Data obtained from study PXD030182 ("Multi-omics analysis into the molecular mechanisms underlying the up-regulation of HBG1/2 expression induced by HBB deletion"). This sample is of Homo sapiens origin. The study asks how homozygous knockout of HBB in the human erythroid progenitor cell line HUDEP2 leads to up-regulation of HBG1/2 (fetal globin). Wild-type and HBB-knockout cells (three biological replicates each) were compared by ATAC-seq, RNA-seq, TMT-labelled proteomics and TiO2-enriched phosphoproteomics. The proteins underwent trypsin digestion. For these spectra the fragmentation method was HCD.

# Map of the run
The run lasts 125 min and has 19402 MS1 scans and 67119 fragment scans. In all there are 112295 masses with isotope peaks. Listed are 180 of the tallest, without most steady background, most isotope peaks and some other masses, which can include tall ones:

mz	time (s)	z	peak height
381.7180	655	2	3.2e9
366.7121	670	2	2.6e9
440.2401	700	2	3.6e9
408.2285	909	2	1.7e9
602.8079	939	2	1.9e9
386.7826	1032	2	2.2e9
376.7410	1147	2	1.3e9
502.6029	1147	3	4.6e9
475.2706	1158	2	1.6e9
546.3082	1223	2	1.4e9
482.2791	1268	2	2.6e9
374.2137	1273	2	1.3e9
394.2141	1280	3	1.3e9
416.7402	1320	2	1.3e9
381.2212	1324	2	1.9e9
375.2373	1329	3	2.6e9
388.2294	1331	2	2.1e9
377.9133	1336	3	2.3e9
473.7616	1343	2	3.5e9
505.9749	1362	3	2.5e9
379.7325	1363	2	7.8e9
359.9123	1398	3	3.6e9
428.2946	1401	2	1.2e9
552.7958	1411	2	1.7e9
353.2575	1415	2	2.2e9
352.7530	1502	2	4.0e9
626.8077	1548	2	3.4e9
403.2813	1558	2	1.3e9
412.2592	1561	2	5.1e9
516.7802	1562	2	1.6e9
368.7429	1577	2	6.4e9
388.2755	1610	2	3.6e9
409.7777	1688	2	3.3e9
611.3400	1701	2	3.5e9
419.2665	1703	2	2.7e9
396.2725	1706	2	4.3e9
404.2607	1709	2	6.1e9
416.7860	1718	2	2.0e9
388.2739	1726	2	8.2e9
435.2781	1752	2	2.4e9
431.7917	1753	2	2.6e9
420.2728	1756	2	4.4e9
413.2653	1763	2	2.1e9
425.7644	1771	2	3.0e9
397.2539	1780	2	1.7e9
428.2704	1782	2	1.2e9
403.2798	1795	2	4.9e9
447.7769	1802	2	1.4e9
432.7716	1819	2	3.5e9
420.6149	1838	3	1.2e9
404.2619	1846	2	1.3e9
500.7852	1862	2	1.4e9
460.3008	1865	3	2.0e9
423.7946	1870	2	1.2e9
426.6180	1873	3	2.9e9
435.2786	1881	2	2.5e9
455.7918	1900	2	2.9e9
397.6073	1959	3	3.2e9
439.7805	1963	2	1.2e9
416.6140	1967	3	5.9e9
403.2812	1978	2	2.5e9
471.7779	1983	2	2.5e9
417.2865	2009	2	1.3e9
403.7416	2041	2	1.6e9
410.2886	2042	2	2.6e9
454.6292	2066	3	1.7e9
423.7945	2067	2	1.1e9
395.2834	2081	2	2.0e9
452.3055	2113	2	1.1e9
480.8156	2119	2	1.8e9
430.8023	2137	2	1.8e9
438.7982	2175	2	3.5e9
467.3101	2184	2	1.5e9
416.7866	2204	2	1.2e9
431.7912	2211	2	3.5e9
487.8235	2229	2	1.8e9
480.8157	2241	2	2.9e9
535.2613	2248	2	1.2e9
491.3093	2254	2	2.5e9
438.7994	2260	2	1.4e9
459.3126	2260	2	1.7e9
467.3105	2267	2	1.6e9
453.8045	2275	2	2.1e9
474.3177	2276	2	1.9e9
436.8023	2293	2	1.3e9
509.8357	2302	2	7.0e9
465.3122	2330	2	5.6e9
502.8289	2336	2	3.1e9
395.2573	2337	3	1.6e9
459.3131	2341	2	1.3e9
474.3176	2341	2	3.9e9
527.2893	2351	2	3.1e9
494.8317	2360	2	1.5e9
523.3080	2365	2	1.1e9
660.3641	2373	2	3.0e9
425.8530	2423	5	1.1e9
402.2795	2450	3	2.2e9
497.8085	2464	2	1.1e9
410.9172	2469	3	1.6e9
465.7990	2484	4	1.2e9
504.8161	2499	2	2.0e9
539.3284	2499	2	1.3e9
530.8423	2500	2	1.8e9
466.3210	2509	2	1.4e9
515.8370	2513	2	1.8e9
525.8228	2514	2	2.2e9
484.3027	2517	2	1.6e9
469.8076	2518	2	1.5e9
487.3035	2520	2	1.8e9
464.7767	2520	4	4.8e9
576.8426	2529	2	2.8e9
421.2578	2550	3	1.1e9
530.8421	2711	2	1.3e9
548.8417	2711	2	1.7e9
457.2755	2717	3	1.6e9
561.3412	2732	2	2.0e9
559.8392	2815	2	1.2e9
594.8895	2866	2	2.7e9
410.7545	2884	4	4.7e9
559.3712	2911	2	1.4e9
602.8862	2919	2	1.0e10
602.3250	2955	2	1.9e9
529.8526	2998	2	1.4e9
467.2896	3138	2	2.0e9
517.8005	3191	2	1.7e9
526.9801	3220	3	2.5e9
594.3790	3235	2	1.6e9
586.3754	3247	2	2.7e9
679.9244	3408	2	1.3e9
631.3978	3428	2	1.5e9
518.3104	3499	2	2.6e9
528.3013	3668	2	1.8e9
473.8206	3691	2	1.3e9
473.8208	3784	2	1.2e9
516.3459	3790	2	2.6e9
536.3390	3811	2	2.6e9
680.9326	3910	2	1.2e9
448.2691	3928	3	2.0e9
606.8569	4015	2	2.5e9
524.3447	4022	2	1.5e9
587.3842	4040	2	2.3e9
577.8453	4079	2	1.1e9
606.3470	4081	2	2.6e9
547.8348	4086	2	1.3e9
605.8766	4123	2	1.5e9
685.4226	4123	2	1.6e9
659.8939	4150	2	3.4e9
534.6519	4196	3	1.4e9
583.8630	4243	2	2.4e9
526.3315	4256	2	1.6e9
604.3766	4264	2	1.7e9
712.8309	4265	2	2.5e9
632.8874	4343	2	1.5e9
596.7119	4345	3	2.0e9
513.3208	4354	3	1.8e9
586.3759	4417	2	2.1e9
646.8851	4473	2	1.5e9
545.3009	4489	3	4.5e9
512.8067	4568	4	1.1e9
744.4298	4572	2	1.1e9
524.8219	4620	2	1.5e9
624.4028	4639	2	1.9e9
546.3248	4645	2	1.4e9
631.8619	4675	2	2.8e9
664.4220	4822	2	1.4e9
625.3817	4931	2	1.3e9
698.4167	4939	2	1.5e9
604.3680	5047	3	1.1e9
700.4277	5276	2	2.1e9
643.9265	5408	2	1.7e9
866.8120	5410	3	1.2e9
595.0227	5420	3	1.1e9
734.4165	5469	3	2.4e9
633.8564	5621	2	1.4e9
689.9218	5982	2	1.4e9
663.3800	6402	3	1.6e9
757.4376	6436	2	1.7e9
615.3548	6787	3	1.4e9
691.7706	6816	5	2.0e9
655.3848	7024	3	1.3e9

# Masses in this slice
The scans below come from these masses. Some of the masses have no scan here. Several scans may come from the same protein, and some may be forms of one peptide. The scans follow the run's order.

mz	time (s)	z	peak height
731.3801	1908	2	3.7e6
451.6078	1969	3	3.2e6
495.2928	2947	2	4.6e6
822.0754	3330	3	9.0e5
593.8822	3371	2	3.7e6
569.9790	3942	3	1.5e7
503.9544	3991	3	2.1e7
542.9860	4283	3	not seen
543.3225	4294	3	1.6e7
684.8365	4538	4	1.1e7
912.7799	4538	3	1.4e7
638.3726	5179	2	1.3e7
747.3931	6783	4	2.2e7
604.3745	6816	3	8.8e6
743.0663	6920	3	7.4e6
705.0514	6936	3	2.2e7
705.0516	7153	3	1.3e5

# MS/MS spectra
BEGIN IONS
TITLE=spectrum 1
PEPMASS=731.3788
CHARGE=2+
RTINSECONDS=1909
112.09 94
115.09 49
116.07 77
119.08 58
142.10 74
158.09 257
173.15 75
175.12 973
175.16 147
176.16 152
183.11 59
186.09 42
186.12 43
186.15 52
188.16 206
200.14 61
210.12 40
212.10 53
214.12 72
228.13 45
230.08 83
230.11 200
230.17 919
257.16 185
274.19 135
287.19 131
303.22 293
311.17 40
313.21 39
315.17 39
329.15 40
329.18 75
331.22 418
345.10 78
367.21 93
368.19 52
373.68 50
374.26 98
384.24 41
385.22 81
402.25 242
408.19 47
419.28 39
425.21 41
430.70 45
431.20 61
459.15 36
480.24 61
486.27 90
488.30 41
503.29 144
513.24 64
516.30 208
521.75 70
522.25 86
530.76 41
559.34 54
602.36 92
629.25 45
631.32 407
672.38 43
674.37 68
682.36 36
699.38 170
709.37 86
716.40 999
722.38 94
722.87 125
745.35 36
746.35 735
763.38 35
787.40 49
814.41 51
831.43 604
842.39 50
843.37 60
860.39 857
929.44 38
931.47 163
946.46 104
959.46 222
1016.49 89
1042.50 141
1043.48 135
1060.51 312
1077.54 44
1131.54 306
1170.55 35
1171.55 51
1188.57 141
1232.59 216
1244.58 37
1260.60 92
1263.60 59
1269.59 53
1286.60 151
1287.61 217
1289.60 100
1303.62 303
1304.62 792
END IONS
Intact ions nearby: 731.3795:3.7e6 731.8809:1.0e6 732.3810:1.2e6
Match: [TMT6plex]-TANDDNVTQVR (0.99)
From: Catalase (CAT, P04040)
Ion assignments:
y6+ 716.40
y1+ 175.12
whole tag 230.17
b6+ 860.39
b5+ 746.35
y7+ 831.43
b1+ 331.22
b4+ 631.32
b8+ 1060.51
y10+ 1131.54
a1+ 303.22
y1-NH3+ 158.09
b2+ 402.25
b7+ 959.46
b3+ 516.30
internal TQ 230.11
y2-NH3+ 257.16
y6-NH3+ 699.38
a7+ 931.47
y4+ 503.29
b9+ 1188.57
b8-H2O+ 1042.50
y2+ 274.19
b8-NH3+ 1043.48
p-NH3++ 722.87
y8+ 946.46
a2+ 374.26
p-H2O++ 722.38
immonium R-NH3 112.09
y5+ 602.36
y4-NH3+ 486.27
y9-NH3++ 522.25
internal ND 230.08
y3-NH3+ 385.22
internal NDD 345.10
internal VTQ 329.18
internal NV 214.12
y9-H2O++ 521.75
internal QV-CO 200.14
b6-NH3+ 843.37
internal TQ-H2O 212.10
b9-NH3+ 1171.55
y7-NH3+ 814.41
b6-H2O+ 842.39
internal QV 228.13
internal NV-CO 186.12
internal AN 186.09
a3+ 488.30
b2-H2O+ 384.24
y9++ 530.76
internal VTQ-H2O 311.17
internal DNV 329.15
internal NVT 315.17
y8-NH3+ 929.44
internal NDDN 459.15
b9-H2O+ 1170.55

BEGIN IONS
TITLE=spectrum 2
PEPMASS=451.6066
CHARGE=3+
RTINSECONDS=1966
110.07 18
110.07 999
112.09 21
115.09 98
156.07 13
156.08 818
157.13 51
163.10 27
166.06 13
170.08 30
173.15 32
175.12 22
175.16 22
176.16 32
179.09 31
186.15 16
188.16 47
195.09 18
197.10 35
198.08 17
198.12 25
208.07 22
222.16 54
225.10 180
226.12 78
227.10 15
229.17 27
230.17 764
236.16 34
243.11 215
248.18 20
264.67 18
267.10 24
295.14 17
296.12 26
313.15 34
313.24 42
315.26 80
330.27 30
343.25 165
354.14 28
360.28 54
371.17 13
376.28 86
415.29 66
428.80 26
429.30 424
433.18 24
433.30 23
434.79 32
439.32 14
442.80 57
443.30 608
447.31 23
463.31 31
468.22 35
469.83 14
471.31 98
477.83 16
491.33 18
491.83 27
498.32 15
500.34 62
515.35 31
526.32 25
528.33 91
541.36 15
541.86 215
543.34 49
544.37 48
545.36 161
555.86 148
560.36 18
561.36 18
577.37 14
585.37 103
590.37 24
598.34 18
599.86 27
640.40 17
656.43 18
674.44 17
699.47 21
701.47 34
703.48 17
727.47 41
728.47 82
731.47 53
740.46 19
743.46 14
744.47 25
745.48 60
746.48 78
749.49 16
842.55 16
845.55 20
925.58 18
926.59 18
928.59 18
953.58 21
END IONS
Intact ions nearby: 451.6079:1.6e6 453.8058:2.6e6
Match: [TMT6plex]-LQGK[TMT6plex]PQSH (0.99)
From: NudC domain-containing protein 3 (NUDCD3, Q8IVD9)
Ion assignments:
immonium H 110.07
y1+ 156.08
whole tag 230.17
b4++ 443.30
y2+ 243.11
y2-H2O+ 225.10
b1+ 343.25
b6++ 555.86
b2+ 471.31
b3+ 528.33
a1+ 315.26
internal PQ 226.12
internal GK[TMT6plex] 415.29
a3+ 500.34
internal QGK[TMT6plex] 543.34
y4+ 468.22
internal PQS 313.15
b4-NH3++ 434.79
y3-NH3+ 354.14
b5++ 491.83
internal PQ-CO 198.12
b7-H2O++ 590.37
internal PQS-H2O 295.14
internal QGK[TMT6plex]P 640.40
y3+ 371.17

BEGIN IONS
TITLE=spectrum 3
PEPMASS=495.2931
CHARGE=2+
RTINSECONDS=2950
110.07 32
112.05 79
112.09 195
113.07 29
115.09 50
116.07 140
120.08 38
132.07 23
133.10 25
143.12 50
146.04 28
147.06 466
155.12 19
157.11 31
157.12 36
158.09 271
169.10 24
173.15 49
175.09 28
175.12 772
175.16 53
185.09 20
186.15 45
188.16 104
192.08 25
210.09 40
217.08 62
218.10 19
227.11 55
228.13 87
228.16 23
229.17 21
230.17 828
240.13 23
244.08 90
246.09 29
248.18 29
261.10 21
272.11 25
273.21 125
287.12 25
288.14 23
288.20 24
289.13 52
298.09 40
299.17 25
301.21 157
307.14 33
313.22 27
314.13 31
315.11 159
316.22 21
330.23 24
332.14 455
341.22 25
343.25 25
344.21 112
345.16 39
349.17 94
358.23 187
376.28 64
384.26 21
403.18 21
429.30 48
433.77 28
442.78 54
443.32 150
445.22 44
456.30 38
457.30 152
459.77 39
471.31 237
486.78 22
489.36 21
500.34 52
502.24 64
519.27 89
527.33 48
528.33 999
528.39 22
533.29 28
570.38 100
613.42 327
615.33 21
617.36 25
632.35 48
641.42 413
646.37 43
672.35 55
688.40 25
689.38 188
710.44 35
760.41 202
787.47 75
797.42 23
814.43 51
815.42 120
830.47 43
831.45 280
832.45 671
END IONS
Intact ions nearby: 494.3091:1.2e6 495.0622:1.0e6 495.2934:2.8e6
Match: [+229.1629]-AGLGLC[+71.0371]R (0.90)
From: EPM2A-interacting protein 1 (EPM2AIP1, Q7L775)
Ion assignments:
b4+ 528.33
whole tag 230.17
y1+ 175.12
y2-NH3+ 332.14
b5+ 641.42
a5+ 613.42
y1-NH3+ 158.09
b3+ 471.31
immonium R-NH3 112.09
y6+ 689.38
b2+ 358.23
b1+ 301.21
a3+ 443.32
a1+ 273.21
y2+ 349.17
y4+ 519.27
internal GLG 228.13
y4-NH3+ 502.24
y6-NH3+ 672.35
a4+ 500.34
y5+ 632.35
y3-NH3+ 445.22
internal GLC[+71.0371] 345.16
y1-H2O+ 157.11
internal GLGL 341.22
a2+ 330.23
internal LC[+71.0371] 288.14
p-NH3++ 486.78
y5-NH3+ 615.33

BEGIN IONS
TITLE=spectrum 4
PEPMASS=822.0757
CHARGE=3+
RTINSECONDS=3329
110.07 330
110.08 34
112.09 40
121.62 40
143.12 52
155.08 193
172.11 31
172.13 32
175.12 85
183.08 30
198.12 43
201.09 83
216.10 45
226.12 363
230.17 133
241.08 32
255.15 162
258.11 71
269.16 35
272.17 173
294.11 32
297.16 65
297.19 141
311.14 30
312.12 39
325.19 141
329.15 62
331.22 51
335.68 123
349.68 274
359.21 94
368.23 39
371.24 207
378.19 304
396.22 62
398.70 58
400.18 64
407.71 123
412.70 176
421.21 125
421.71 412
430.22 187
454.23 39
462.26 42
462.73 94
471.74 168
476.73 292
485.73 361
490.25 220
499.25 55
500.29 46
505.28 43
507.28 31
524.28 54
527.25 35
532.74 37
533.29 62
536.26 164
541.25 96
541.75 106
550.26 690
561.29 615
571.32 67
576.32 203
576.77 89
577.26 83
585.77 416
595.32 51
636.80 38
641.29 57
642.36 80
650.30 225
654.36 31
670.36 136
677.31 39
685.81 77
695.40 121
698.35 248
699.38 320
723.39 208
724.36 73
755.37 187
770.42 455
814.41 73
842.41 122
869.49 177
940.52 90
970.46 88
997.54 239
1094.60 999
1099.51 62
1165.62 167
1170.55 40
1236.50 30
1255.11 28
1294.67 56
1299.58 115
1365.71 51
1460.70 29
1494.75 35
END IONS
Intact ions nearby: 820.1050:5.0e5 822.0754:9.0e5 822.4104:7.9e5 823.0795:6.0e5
Match: [TMT6plex]-EMAHGSQEAEAPGAVAGAAEVPR (0.99)
From: NudC domain-containing protein 3 (NUDCD3, Q8IVD9)
Ion assignments:
y12+ 1094.60
b8++ 550.26
b3+ 561.29
y8+ 770.42
b9++ 585.77
b6++ 421.71
internal APG 226.12
b7++ 485.73
immonium H 110.07
y7+ 699.38
b5++ 378.19
b7-H2O++ 476.73
b4++ 349.68
b4+ 698.35
y11+ 997.54
b10++ 650.30
b2+ 490.25
y3+ 371.24
internal PG 155.08
b5+ 755.37
y9+ 869.49
b6-H2O++ 412.70
y2+ 272.17
y13+ 1165.62
y2-NH3+ 255.15
internal PGAV 325.19
a4+ 670.36
whole tag 230.17
b6+ 842.41
b10+ 1299.58
b8-NH3++ 541.75
b8-H2O++ 541.25
b1+ 359.21
y10+ 940.52
b9-H2O++ 576.77
b7+ 970.46
y1+ 175.12
b9-NH3++ 577.26
internal EA 201.09
y6+ 642.36
b11++ 685.81
a6+ 814.41
internal QE 258.11
y5+ 571.32
internal APGA 297.16
b8+ 1099.51
internal PGAVA 396.22
internal QEA 329.15
a3+ 533.29
b10-H2O++ 641.29
y14+ 1294.67
a1+ 331.22
y15+ 1365.71
y4+ 500.29
internal SQ 216.10
a2+ 462.26
immonium R-NH3 112.09
b9+ 1170.55
b11-NH3++ 677.31
y16+ 1494.75
internal QEA-H2O 311.14
internal EA-H2O 183.08

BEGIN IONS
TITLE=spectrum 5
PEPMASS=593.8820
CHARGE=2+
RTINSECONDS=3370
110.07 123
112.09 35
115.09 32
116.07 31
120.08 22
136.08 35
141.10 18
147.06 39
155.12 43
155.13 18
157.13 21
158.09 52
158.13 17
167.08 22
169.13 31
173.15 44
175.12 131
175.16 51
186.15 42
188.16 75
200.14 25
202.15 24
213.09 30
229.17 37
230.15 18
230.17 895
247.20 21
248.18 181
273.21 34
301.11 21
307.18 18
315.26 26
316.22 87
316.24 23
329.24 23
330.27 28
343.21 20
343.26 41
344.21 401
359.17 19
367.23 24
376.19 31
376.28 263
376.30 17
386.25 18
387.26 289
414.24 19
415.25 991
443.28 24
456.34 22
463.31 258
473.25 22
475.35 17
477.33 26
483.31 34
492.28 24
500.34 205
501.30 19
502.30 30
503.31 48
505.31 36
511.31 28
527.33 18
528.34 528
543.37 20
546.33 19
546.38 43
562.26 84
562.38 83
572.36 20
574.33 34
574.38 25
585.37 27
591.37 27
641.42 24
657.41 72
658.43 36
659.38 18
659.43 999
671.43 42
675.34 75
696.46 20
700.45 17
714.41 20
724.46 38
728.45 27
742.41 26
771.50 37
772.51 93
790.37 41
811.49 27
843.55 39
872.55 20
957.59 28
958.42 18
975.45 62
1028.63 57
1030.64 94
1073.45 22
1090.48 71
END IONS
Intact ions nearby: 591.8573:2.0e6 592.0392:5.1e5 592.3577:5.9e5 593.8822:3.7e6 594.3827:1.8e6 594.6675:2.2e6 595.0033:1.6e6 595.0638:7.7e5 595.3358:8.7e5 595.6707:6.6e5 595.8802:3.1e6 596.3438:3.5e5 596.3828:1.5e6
Match: [TMT6plex]-NAIPVSK[TMT6plex] (0.99)
From: Coiled-coil domain-containing protein 28A (CCDC28A, Q8IWP9)
Ion assignments:
y4+ 659.43
b2+ 415.25
whole tag 230.17
b3+ 528.34
b1+ 344.21
a2+ 387.26
y1+ 376.28
y2+ 463.31
a3+ 500.34
y5+ 772.51
a1+ 316.22
y3+ 562.38
y6+ 843.55
b5+ 724.46
b3-NH3+ 511.31
p-NH3++ 585.37
b6+ 811.49
y4-H2O+ 641.42
a5+ 696.46

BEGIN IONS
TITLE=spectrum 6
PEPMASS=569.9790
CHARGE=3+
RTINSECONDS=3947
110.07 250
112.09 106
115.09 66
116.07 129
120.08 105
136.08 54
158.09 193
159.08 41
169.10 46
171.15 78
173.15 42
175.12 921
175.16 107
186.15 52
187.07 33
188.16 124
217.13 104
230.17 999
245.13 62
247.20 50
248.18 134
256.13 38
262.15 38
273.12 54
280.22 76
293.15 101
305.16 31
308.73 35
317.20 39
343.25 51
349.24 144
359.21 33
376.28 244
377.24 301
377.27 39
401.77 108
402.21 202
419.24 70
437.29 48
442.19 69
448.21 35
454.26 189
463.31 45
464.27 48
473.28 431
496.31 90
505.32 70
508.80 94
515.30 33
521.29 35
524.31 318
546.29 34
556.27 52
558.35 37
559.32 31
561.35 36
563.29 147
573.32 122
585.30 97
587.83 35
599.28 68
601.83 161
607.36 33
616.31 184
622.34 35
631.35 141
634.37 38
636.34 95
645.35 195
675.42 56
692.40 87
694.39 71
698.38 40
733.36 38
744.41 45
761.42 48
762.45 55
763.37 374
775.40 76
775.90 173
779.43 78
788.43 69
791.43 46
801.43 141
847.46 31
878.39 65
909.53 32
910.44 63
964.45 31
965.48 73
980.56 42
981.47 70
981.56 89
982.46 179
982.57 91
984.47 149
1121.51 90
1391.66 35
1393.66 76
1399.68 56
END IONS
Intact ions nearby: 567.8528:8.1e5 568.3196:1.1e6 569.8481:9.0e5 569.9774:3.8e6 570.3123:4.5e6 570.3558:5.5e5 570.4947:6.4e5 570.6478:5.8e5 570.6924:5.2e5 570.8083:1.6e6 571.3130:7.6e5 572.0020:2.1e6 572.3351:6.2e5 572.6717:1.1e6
Match: [TMT6plex]-K[TMT6plex]GWDAEGSPFR (0.99)
From: NudC domain-containing protein 3 (NUDCD3, Q8IVD9)
Ion assignments:
whole tag 230.17
y1+ 175.12
b4++ 473.28
y7+ 763.37
y3-NH3+ 402.21
b8++ 645.35
y1-NH3+ 158.09
b7++ 601.83
y5+ 563.29
b6++ 573.32
immonium R-NH3 112.09
immonium F 120.08
b8-H2O++ 636.34
b5++ 508.80
y10+ 1121.51
y3+ 419.24
y8+ 878.39
y4-NH3++ 245.13
y2-NH3+ 305.16
Looks chimeric with: [TMT6plex]-FFPASADR (2+, m/z 570.31): y4+ 448.21, b2+ 524.31, y6+ 616.31, b4+ 692.40, b5+ 779.43

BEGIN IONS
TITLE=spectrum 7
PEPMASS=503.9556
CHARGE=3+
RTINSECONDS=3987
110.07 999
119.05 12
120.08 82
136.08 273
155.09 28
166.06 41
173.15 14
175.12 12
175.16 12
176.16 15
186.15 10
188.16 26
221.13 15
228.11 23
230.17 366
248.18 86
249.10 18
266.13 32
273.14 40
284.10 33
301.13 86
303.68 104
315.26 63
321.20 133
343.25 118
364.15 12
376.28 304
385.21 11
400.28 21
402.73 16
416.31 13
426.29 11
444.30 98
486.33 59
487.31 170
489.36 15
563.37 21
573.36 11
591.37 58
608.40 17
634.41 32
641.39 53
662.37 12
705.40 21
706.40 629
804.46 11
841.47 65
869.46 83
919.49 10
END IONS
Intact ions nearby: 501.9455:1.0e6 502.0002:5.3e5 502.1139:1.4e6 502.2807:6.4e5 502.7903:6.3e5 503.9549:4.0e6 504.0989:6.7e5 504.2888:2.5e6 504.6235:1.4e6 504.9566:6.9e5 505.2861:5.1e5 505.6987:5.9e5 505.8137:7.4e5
Match: [TMT6plex]-LTFDYHQK[TMT6plex] (0.99)
From: NudC domain-containing protein 3 (NUDCD3, Q8IVD9)
Ion assignments:
immonium H 110.07
b4+ 706.40
whole tag 230.17
y1+ 376.28
immonium Y 136.08
y2-NH3+ 487.31
y3++ 321.20
b1+ 343.25
b2+ 444.30
internal YH 301.13
b5+ 869.46
immonium F 120.08
a5+ 841.47
a1+ 315.26
y2-H2O+ 486.33
b3+ 591.37
y3+ 641.39
internal YH-CO 273.14
internal HQ 266.13
a3+ 563.37
y4++ 402.73
a2+ 416.31
internal TFD 364.15
b3-H2O+ 573.36
b2-H2O+ 426.29
y4+ 804.46
y5+ 919.49

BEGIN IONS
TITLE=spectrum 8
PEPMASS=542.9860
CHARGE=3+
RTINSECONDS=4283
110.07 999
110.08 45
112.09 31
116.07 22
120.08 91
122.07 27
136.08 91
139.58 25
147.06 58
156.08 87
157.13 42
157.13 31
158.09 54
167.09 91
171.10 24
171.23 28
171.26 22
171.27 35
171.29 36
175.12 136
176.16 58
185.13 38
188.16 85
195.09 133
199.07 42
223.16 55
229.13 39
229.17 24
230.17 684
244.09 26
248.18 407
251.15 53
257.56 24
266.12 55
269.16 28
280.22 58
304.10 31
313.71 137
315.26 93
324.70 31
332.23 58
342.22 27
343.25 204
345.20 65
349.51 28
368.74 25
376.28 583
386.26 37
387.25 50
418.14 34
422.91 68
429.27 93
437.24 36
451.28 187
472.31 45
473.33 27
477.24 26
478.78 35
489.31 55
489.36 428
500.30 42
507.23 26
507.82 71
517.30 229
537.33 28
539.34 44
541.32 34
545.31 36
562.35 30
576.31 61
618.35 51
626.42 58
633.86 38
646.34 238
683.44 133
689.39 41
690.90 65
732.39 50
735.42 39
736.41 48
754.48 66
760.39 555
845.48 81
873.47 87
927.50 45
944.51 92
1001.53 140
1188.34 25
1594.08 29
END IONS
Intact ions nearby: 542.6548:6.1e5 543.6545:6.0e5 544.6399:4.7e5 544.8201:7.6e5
Match: [+229.1629]-LC[+71.0371]ENIAGHLK[+229.1629] (0.90)
From: Catalase (CAT, P04040)
Ion assignments:
immonium H 110.07
whole tag 230.17
y1+ 376.28
b4+ 760.39
y2+ 489.36
b3+ 646.34
b2+ 517.30
b1+ 343.25
b7+ 1001.53
y3++ 313.71
y4+ 683.44
internal GH 195.09
a1+ 315.26
b6+ 944.51
internal GH-CO 167.09
b5+ 873.47
a5+ 845.48
y5+ 754.48
y3+ 626.42
internal AGH 266.12
internal HL-CO 223.16
internal HL 251.15
a3+ 618.35
a4+ 732.39
internal IA 185.13
internal C[+71.0371]EN 418.14
internal C[+71.0371]E 304.10
internal IA-CO 157.13
y4++ 342.22
internal EN 244.09

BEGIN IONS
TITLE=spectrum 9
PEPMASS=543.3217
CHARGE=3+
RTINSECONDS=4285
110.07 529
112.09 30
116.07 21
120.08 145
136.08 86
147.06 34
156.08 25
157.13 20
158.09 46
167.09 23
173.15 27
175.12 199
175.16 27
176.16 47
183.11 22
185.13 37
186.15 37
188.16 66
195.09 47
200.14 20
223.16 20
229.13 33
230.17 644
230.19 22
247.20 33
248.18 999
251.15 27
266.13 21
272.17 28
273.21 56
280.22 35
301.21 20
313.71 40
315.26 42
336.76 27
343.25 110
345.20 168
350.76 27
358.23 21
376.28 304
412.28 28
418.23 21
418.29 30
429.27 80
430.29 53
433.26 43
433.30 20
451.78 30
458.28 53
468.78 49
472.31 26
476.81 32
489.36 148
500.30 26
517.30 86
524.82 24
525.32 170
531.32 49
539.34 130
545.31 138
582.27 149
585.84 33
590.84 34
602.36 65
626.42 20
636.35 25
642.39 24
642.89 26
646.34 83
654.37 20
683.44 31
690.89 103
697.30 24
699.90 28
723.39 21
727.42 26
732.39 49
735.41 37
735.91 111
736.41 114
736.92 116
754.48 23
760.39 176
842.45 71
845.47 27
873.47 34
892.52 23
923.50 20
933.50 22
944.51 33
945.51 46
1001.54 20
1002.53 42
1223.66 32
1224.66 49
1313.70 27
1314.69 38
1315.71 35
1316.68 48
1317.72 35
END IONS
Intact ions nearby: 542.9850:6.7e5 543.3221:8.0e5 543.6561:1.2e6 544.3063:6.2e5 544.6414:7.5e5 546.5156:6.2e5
Match: [+229.1629]-LC[+71.0371]ENIAGHLK[+229.1629] selected as M+1 (0.90)
From: Catalase (CAT, P04040)
Ion assignments:
whole tag 230.17
immonium H 110.07
y1+ 376.28
b4+ 760.39
y2+ 489.36
b1+ 343.25
b2+ 517.30
b3+ 646.34
a4+ 732.39
b6+ isotope 945.51
a1+ 315.26
b7+ isotope 1002.53
y3++ 313.71
b5+ 873.47
b6+ 944.51
y4+ 683.44
a5+ 845.47
y5+ 754.48
internal AGH 266.13
y3+ 626.42
b7+ 1001.54

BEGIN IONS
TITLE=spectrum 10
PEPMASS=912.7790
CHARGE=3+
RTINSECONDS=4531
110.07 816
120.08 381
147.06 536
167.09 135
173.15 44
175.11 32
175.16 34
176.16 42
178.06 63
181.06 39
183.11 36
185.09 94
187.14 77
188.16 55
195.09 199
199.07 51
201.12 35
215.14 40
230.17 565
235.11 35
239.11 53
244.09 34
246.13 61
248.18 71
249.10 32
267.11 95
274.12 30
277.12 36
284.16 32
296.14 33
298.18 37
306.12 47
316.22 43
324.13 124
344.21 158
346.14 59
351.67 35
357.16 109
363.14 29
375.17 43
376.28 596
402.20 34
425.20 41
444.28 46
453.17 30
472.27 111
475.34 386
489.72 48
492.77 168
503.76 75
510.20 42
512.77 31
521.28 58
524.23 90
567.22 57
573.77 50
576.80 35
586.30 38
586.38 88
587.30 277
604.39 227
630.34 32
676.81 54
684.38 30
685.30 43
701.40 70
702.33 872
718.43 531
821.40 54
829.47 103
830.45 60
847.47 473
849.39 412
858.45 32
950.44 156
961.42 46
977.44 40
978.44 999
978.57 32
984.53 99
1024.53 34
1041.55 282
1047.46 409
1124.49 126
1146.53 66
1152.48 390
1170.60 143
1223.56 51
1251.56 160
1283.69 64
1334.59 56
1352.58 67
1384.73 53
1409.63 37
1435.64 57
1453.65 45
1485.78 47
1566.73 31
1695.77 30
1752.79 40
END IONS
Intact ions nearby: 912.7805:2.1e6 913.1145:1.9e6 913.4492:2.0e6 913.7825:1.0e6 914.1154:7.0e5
Match: [+229.1629]-NQDDFEC[+71.0371]VTTLEGHENEVK[+229.1629] (0.90)
From: Probable cytosolic iron-sulfur protein assembly protein CIAO1 (CIAO1, O76071)
Ion assignments:
b6+ 978.44
b4+ 702.33
immonium H 110.07
y1+ 376.28
whole tag 230.17
y4+ 718.43
y5+ 847.47
b5+ 849.39
b7+ 1152.48
y2+ 475.34
immonium F 120.08
y7+ 1041.55
b3+ 587.30
y3+ 604.39
internal GH 195.09
y6++ 492.77
b8+ 1251.56
b1+ 344.21
a6+ 950.44
y8+ 1170.60
internal GH-CO 167.09
a7+ 1124.49
internal EGH 324.13
b2+ 472.27
internal C[+71.0371]VT-H2O 357.16
y5-H2O+ 829.47
y6+ 984.53
internal HE 267.11
y3-H2O+ 586.38
internal TL-CO 187.14
y4-NH3+ 701.40
y9+ 1283.69
internal C[+71.0371]V-CO 246.13
y5-NH3+ 830.45
y7++ 521.28
b10-H2O+ 1435.64
b9-H2O+ 1334.59
a5+ 821.40
y10+ 1384.73
internal HE-CO 239.11
a8+ 1223.56
y11+ 1485.78
internal EGH-H2O 306.12
b6-NH3+ 961.42
a2+ 444.28
b10+ 1453.65
internal C[+71.0371]VT 375.17
b4-NH3+ 685.30
a1+ 316.22
internal HENE 510.20
b13+ 1752.79
internal TL 215.14
internal VT-H2O 183.11
internal FE 277.12
internal VT 201.12
y8-H2O++ 576.80
internal QD 244.09
y7-NH3+ 1024.53
internal HE-H2O 249.10
y7-NH3++ 512.77
b11+ 1566.73
b12+ 1695.77
internal C[+71.0371]V 274.12
internal EGHE 453.17

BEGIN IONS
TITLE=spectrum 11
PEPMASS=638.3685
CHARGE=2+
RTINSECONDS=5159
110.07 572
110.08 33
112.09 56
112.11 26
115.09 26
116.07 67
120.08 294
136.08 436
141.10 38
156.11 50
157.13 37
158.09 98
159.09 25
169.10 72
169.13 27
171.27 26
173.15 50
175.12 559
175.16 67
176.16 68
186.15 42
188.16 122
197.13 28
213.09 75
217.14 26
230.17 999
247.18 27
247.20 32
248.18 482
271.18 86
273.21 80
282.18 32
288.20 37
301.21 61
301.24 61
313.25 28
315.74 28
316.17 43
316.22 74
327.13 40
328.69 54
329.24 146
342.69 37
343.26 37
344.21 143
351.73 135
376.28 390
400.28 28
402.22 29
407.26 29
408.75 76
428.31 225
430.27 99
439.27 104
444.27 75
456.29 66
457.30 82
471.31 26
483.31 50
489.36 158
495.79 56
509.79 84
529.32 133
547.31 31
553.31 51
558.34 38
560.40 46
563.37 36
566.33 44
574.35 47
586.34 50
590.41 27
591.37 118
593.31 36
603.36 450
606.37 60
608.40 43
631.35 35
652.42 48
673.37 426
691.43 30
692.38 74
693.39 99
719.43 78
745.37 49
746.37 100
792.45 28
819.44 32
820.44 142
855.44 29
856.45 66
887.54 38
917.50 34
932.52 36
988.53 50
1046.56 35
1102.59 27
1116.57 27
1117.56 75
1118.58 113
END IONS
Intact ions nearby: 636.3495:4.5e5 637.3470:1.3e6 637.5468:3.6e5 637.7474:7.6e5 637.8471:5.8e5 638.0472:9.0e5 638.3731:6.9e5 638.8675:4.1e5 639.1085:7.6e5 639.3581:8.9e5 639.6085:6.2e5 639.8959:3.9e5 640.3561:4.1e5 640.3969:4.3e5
Match: [TMT6plex]-NLTDFPALR (0.99)
From: EPM2A-interacting protein 1 (EPM2AIP1, Q7L775)
Ion assignments:
whole tag 230.17
y1+ 175.12
y5+ 603.36
b4+ 673.37
immonium F 120.08
b1+ 344.21
b5+ 820.44
y4-NH3+ 439.27
y1-NH3+ 158.09
y2-NH3+ 271.18
b2+ 457.30
a1+ 316.22
y4+ 456.29
immonium R-NH3 112.09
y5-NH3+ 586.34
b7+ 988.53
internal FPA 316.17
b3+ 558.34
y2+ 288.20
y8+ 932.52
b6+ 917.50
internal PAL 282.18
y7+ 819.44
a5+ 792.45
Looks chimeric with: [TMT6plex]-ALDYYMLR (2+, m/z 637.35): b3+ 529.32, b4+ 692.38, y5+ 745.37, b5+ 855.44

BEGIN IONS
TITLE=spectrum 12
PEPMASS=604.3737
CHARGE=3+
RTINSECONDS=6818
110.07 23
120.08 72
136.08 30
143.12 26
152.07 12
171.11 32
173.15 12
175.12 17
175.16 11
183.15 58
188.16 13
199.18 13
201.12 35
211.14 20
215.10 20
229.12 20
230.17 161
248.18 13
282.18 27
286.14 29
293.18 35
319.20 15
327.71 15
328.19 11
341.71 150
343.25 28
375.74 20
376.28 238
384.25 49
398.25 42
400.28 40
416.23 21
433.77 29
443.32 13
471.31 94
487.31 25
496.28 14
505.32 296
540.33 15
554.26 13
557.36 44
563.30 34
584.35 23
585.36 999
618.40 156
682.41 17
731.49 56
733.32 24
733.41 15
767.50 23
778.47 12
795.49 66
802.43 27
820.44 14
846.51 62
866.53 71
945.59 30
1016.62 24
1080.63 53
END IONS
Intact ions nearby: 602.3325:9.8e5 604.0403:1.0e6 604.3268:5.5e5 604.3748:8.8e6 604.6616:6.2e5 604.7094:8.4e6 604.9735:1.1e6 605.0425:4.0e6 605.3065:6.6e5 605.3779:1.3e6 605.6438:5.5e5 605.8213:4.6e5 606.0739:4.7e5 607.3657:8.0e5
Match: [TMT6plex]-IGANPLAVDLLEK[TMT6plex] (0.99)
From: Mitogen-activated protein kinase 14 (MAPK14, Q16539)
Ion assignments:
b4+ 585.36
y2+ 505.32
y1+ 376.28
whole tag 230.17
y3+ 618.40
b3+ 471.31
b7+ 866.53
b6+ 795.49
y5+ 846.51
internal PL-CO 183.15
y4+ 731.49
b9+ 1080.63
a4+ 557.36
b2+ 400.28
internal DL-CO 201.12
internal AV 171.11
y6+ 945.59
internal AVD 286.14
b1+ 343.25
internal PLA 282.18
internal AV-CO 143.12
y2-H2O+ 487.31
y7+ 1016.62
a6+ 767.50
internal PL 211.14
internal DL 229.12
internal VD 215.10
b5+ 682.41
internal PLAVD 496.28
a3+ 443.32
b6-NH3+ 778.47
internal VDL 328.19

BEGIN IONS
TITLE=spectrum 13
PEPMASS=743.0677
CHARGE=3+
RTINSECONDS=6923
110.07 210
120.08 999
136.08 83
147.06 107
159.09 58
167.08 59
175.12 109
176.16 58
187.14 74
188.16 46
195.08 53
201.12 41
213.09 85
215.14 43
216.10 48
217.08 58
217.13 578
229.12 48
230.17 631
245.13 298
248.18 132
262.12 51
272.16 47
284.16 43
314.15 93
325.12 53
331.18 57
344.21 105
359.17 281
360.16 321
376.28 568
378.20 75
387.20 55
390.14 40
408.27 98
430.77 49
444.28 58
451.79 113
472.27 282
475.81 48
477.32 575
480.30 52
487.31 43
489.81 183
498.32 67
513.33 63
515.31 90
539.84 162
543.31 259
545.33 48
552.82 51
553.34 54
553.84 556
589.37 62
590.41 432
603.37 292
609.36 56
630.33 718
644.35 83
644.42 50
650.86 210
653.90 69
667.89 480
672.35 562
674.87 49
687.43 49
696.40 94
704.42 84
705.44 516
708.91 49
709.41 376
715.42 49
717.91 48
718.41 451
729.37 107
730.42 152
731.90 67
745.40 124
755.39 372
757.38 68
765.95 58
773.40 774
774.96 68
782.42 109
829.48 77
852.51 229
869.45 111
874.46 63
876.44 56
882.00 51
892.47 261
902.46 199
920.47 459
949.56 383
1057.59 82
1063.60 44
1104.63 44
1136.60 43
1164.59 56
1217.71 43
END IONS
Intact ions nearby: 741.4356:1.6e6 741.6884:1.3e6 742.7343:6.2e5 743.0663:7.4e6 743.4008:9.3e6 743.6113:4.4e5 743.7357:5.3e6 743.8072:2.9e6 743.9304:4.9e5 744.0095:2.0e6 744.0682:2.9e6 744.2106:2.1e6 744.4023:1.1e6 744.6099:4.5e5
Match: [TMT6plex]-NQAETFPFNPFDLTK[TMT6plex] (0.99)
From: Catalase (CAT, P04040)
Ion assignments:
immonium F 120.08
b5+ 773.40
whole tag 230.17
internal FP-CO 217.13
y2+ 477.32
y1+ 376.28
b4+ 672.35
y4+ 705.44
b6+ 920.47
y3+ 590.41
y6+ 949.56
b5-H2O+ 755.39
internal PFD 360.16
internal FP 245.13
b2+ 472.27
internal PFN 359.17
a6+ 892.47
b3+ 543.31
y5+ 852.51
b6-H2O+ 902.46
a5+ 745.40
b1+ 344.21
a3+ 515.31
internal LT-CO 187.14
a2+ 444.28
b8+ 1164.59
internal FN 262.12
y4-H2O+ 687.43
internal DL 229.12
y7+ 1063.60
internal LT 215.14
a8+ 1136.60
internal DL-CO 201.12

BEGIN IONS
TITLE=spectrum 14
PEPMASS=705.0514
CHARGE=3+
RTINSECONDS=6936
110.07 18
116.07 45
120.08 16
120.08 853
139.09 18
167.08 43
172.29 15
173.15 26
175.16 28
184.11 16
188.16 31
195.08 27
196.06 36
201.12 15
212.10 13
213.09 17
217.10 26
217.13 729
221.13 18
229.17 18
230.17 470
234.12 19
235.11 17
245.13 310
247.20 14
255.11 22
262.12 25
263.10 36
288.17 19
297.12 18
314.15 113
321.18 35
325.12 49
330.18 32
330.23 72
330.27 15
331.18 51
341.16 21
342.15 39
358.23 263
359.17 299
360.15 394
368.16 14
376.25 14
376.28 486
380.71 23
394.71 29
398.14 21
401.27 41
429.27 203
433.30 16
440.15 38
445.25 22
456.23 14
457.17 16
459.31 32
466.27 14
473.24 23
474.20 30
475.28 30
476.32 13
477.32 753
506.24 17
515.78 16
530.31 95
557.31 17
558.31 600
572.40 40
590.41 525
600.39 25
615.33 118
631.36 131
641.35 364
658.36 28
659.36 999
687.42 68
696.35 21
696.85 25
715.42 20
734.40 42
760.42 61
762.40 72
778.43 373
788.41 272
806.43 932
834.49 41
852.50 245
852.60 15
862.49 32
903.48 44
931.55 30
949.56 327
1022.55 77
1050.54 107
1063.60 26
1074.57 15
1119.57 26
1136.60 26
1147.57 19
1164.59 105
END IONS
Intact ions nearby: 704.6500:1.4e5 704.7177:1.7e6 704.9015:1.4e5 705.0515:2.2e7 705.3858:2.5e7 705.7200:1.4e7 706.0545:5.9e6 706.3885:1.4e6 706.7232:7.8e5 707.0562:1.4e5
Relative to scan 13, this peptide measures about 114.05 Da lighter. Recurring here: that scan's y1+, y2+, y3+, y5+, y6+ and y7+. Shifted by that mass: scan 13's b2+ to 358.23 (b1+ here), b3+ to 429.27 (b2+ here), b4+ to 558.31 (b3+ here), b5+ to 659.36 (b4+ here), b6+ to 806.43 (b5+ here).
Match: [TMT6plex]-QAETFPFNPFDLTK[TMT6plex] (0.99)
From: Catalase (CAT, P04040)
Ion assignments:
b4+ 659.36
b5+ 806.43
immonium F 120.08
y2+ 477.32
internal FP-CO 217.13
b3+ 558.31
y3+ 590.41
y1+ 376.28
whole tag 230.17
internal PFD 360.15
a5+ 778.43
b4-H2O+ 641.35
y6+ 949.56
internal FP 245.13
internal PFN 359.17
b5-H2O+ 788.41
b1+ 358.23
y5+ 852.50
b2+ 429.27
a4+ 631.36
b7+ 1050.54
b8+ 1164.59
a3+ 530.31
a7+ 1022.55
a1+ 330.23
y4-H2O+ 687.42
b6+ 903.48
y5-H2O+ 834.49
a2+ 401.27
y3-H2O+ 572.40
internal FD 263.10
y2-H2O+ 459.31
y6++ 475.28
internal NPFD 474.20
y6-H2O+ 931.55
a8+ 1136.60
y7+ 1063.60
internal FN 262.12
internal PFDL 473.24
internal FN-CO 234.12
b8-NH3+ 1147.57
internal FPFN 506.24
internal FD-CO 235.11
internal NP-CO 184.11
internal PFNP 456.23
y6-H2O++ 466.27
internal NP 212.10

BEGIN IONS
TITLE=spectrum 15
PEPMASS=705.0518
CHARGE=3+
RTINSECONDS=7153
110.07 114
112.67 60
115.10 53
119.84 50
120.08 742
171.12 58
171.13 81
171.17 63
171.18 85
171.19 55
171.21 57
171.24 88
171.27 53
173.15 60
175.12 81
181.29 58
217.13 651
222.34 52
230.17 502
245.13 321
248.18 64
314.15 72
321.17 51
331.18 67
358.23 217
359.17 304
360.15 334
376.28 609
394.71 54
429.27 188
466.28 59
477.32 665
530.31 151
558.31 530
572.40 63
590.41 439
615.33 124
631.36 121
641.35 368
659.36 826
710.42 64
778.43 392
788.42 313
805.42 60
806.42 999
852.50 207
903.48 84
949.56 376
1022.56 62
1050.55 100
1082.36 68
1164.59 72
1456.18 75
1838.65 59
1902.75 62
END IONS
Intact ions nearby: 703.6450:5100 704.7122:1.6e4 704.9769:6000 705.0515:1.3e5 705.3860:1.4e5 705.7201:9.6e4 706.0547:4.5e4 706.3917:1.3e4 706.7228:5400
Same precursor as scan 14, but 4 min later. Shared peaks include that scan's b6+, b7+, b8+, y1+, y2+, y3+, y5+ and y6+.
Match: [TMT6plex]-QAETFPFNPFDLTK[TMT6plex] (0.99)
From: Catalase (CAT, P04040)
Ion assignments:
b5+ 806.42
b4+ 659.36
immonium F 120.08
y2+ 477.32
internal FP-CO 217.13
y1+ 376.28
b3+ 558.31
whole tag 230.17
y3+ 590.41
a5+ 778.43
y6+ 949.56
b4-H2O+ 641.35
internal PFD 360.15
internal FP 245.13
b5-H2O+ 788.42
internal PFN 359.17
b1+ 358.23
y5+ 852.50
b2+ 429.27
a3+ 530.31
a4+ 631.36
b7+ 1050.55
b6+ 903.48
b8+ 1164.59
y3-H2O+ 572.40
a7+ 1022.56
y6-H2O++ 466.28

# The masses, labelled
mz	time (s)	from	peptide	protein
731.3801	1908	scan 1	[TMT6plex]-TANDDNVTQVR	CAT
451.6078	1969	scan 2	[TMT6plex]-LQGK[TMT6plex]PQSH	NUDCD3
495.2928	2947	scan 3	[+229.1629]-AGLGLC[+71.0371]R	EPM2AIP1
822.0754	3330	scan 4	[TMT6plex]-EMAHGSQEAEAPGAVAGAAEVPR	NUDCD3
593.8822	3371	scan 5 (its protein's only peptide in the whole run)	[TMT6plex]-NAIPVSK[TMT6plex]	CCDC28A (rests on one peptide)
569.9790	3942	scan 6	[TMT6plex]-K[TMT6plex]GWDAEGSPFR	NUDCD3
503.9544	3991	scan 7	[TMT6plex]-LTFDYHQK[TMT6plex]	NUDCD3
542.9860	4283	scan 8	[+229.1629]-LC[+71.0371]ENIAGHLK[+229.1629]	CAT
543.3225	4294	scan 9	[+229.1629]-LC[+71.0371]ENIAGHLK[+229.1629] selected as M+1	CAT
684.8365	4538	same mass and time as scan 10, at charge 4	[+229.1629]-NQDDFEC[+71.0371]VTTLEGHENEVK[+229.1629]	CIAO1
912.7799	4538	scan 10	[+229.1629]-NQDDFEC[+71.0371]VTTLEGHENEVK[+229.1629]	CIAO1
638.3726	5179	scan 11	[TMT6plex]-NLTDFPALR	EPM2AIP1
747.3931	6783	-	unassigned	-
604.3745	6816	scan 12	[TMT6plex]-IGANPLAVDLLEK[TMT6plex]	MAPK14
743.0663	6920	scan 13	[TMT6plex]-NQAETFPFNPFDLTK[TMT6plex]	CAT
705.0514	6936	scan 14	[TMT6plex]-QAETFPFNPFDLTK[TMT6plex]	CAT
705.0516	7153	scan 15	[TMT6plex]-QAETFPFNPFDLTK[TMT6plex]	CAT

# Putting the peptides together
- Scans 1, 8, 9, 13, 14 and 15: 4 peptides of Catalase (CAT, P04040). These scans cover residues 287-301, 434-444 and 459-468 of its 527 residues.
- Scans 2, 4, 6 and 7: 4 peptides of NudC domain-containing protein 3 (NUDCD3, Q8IVD9). These scans cover residues 141-163, 308-323 and 333-343 of its 361 residues.
- Scans 3 and 11: 2 peptides of EPM2A-interacting protein 1 (EPM2AIP1, Q7L775). These scans cover residues 100-106 and 430-438 of its 607 residues.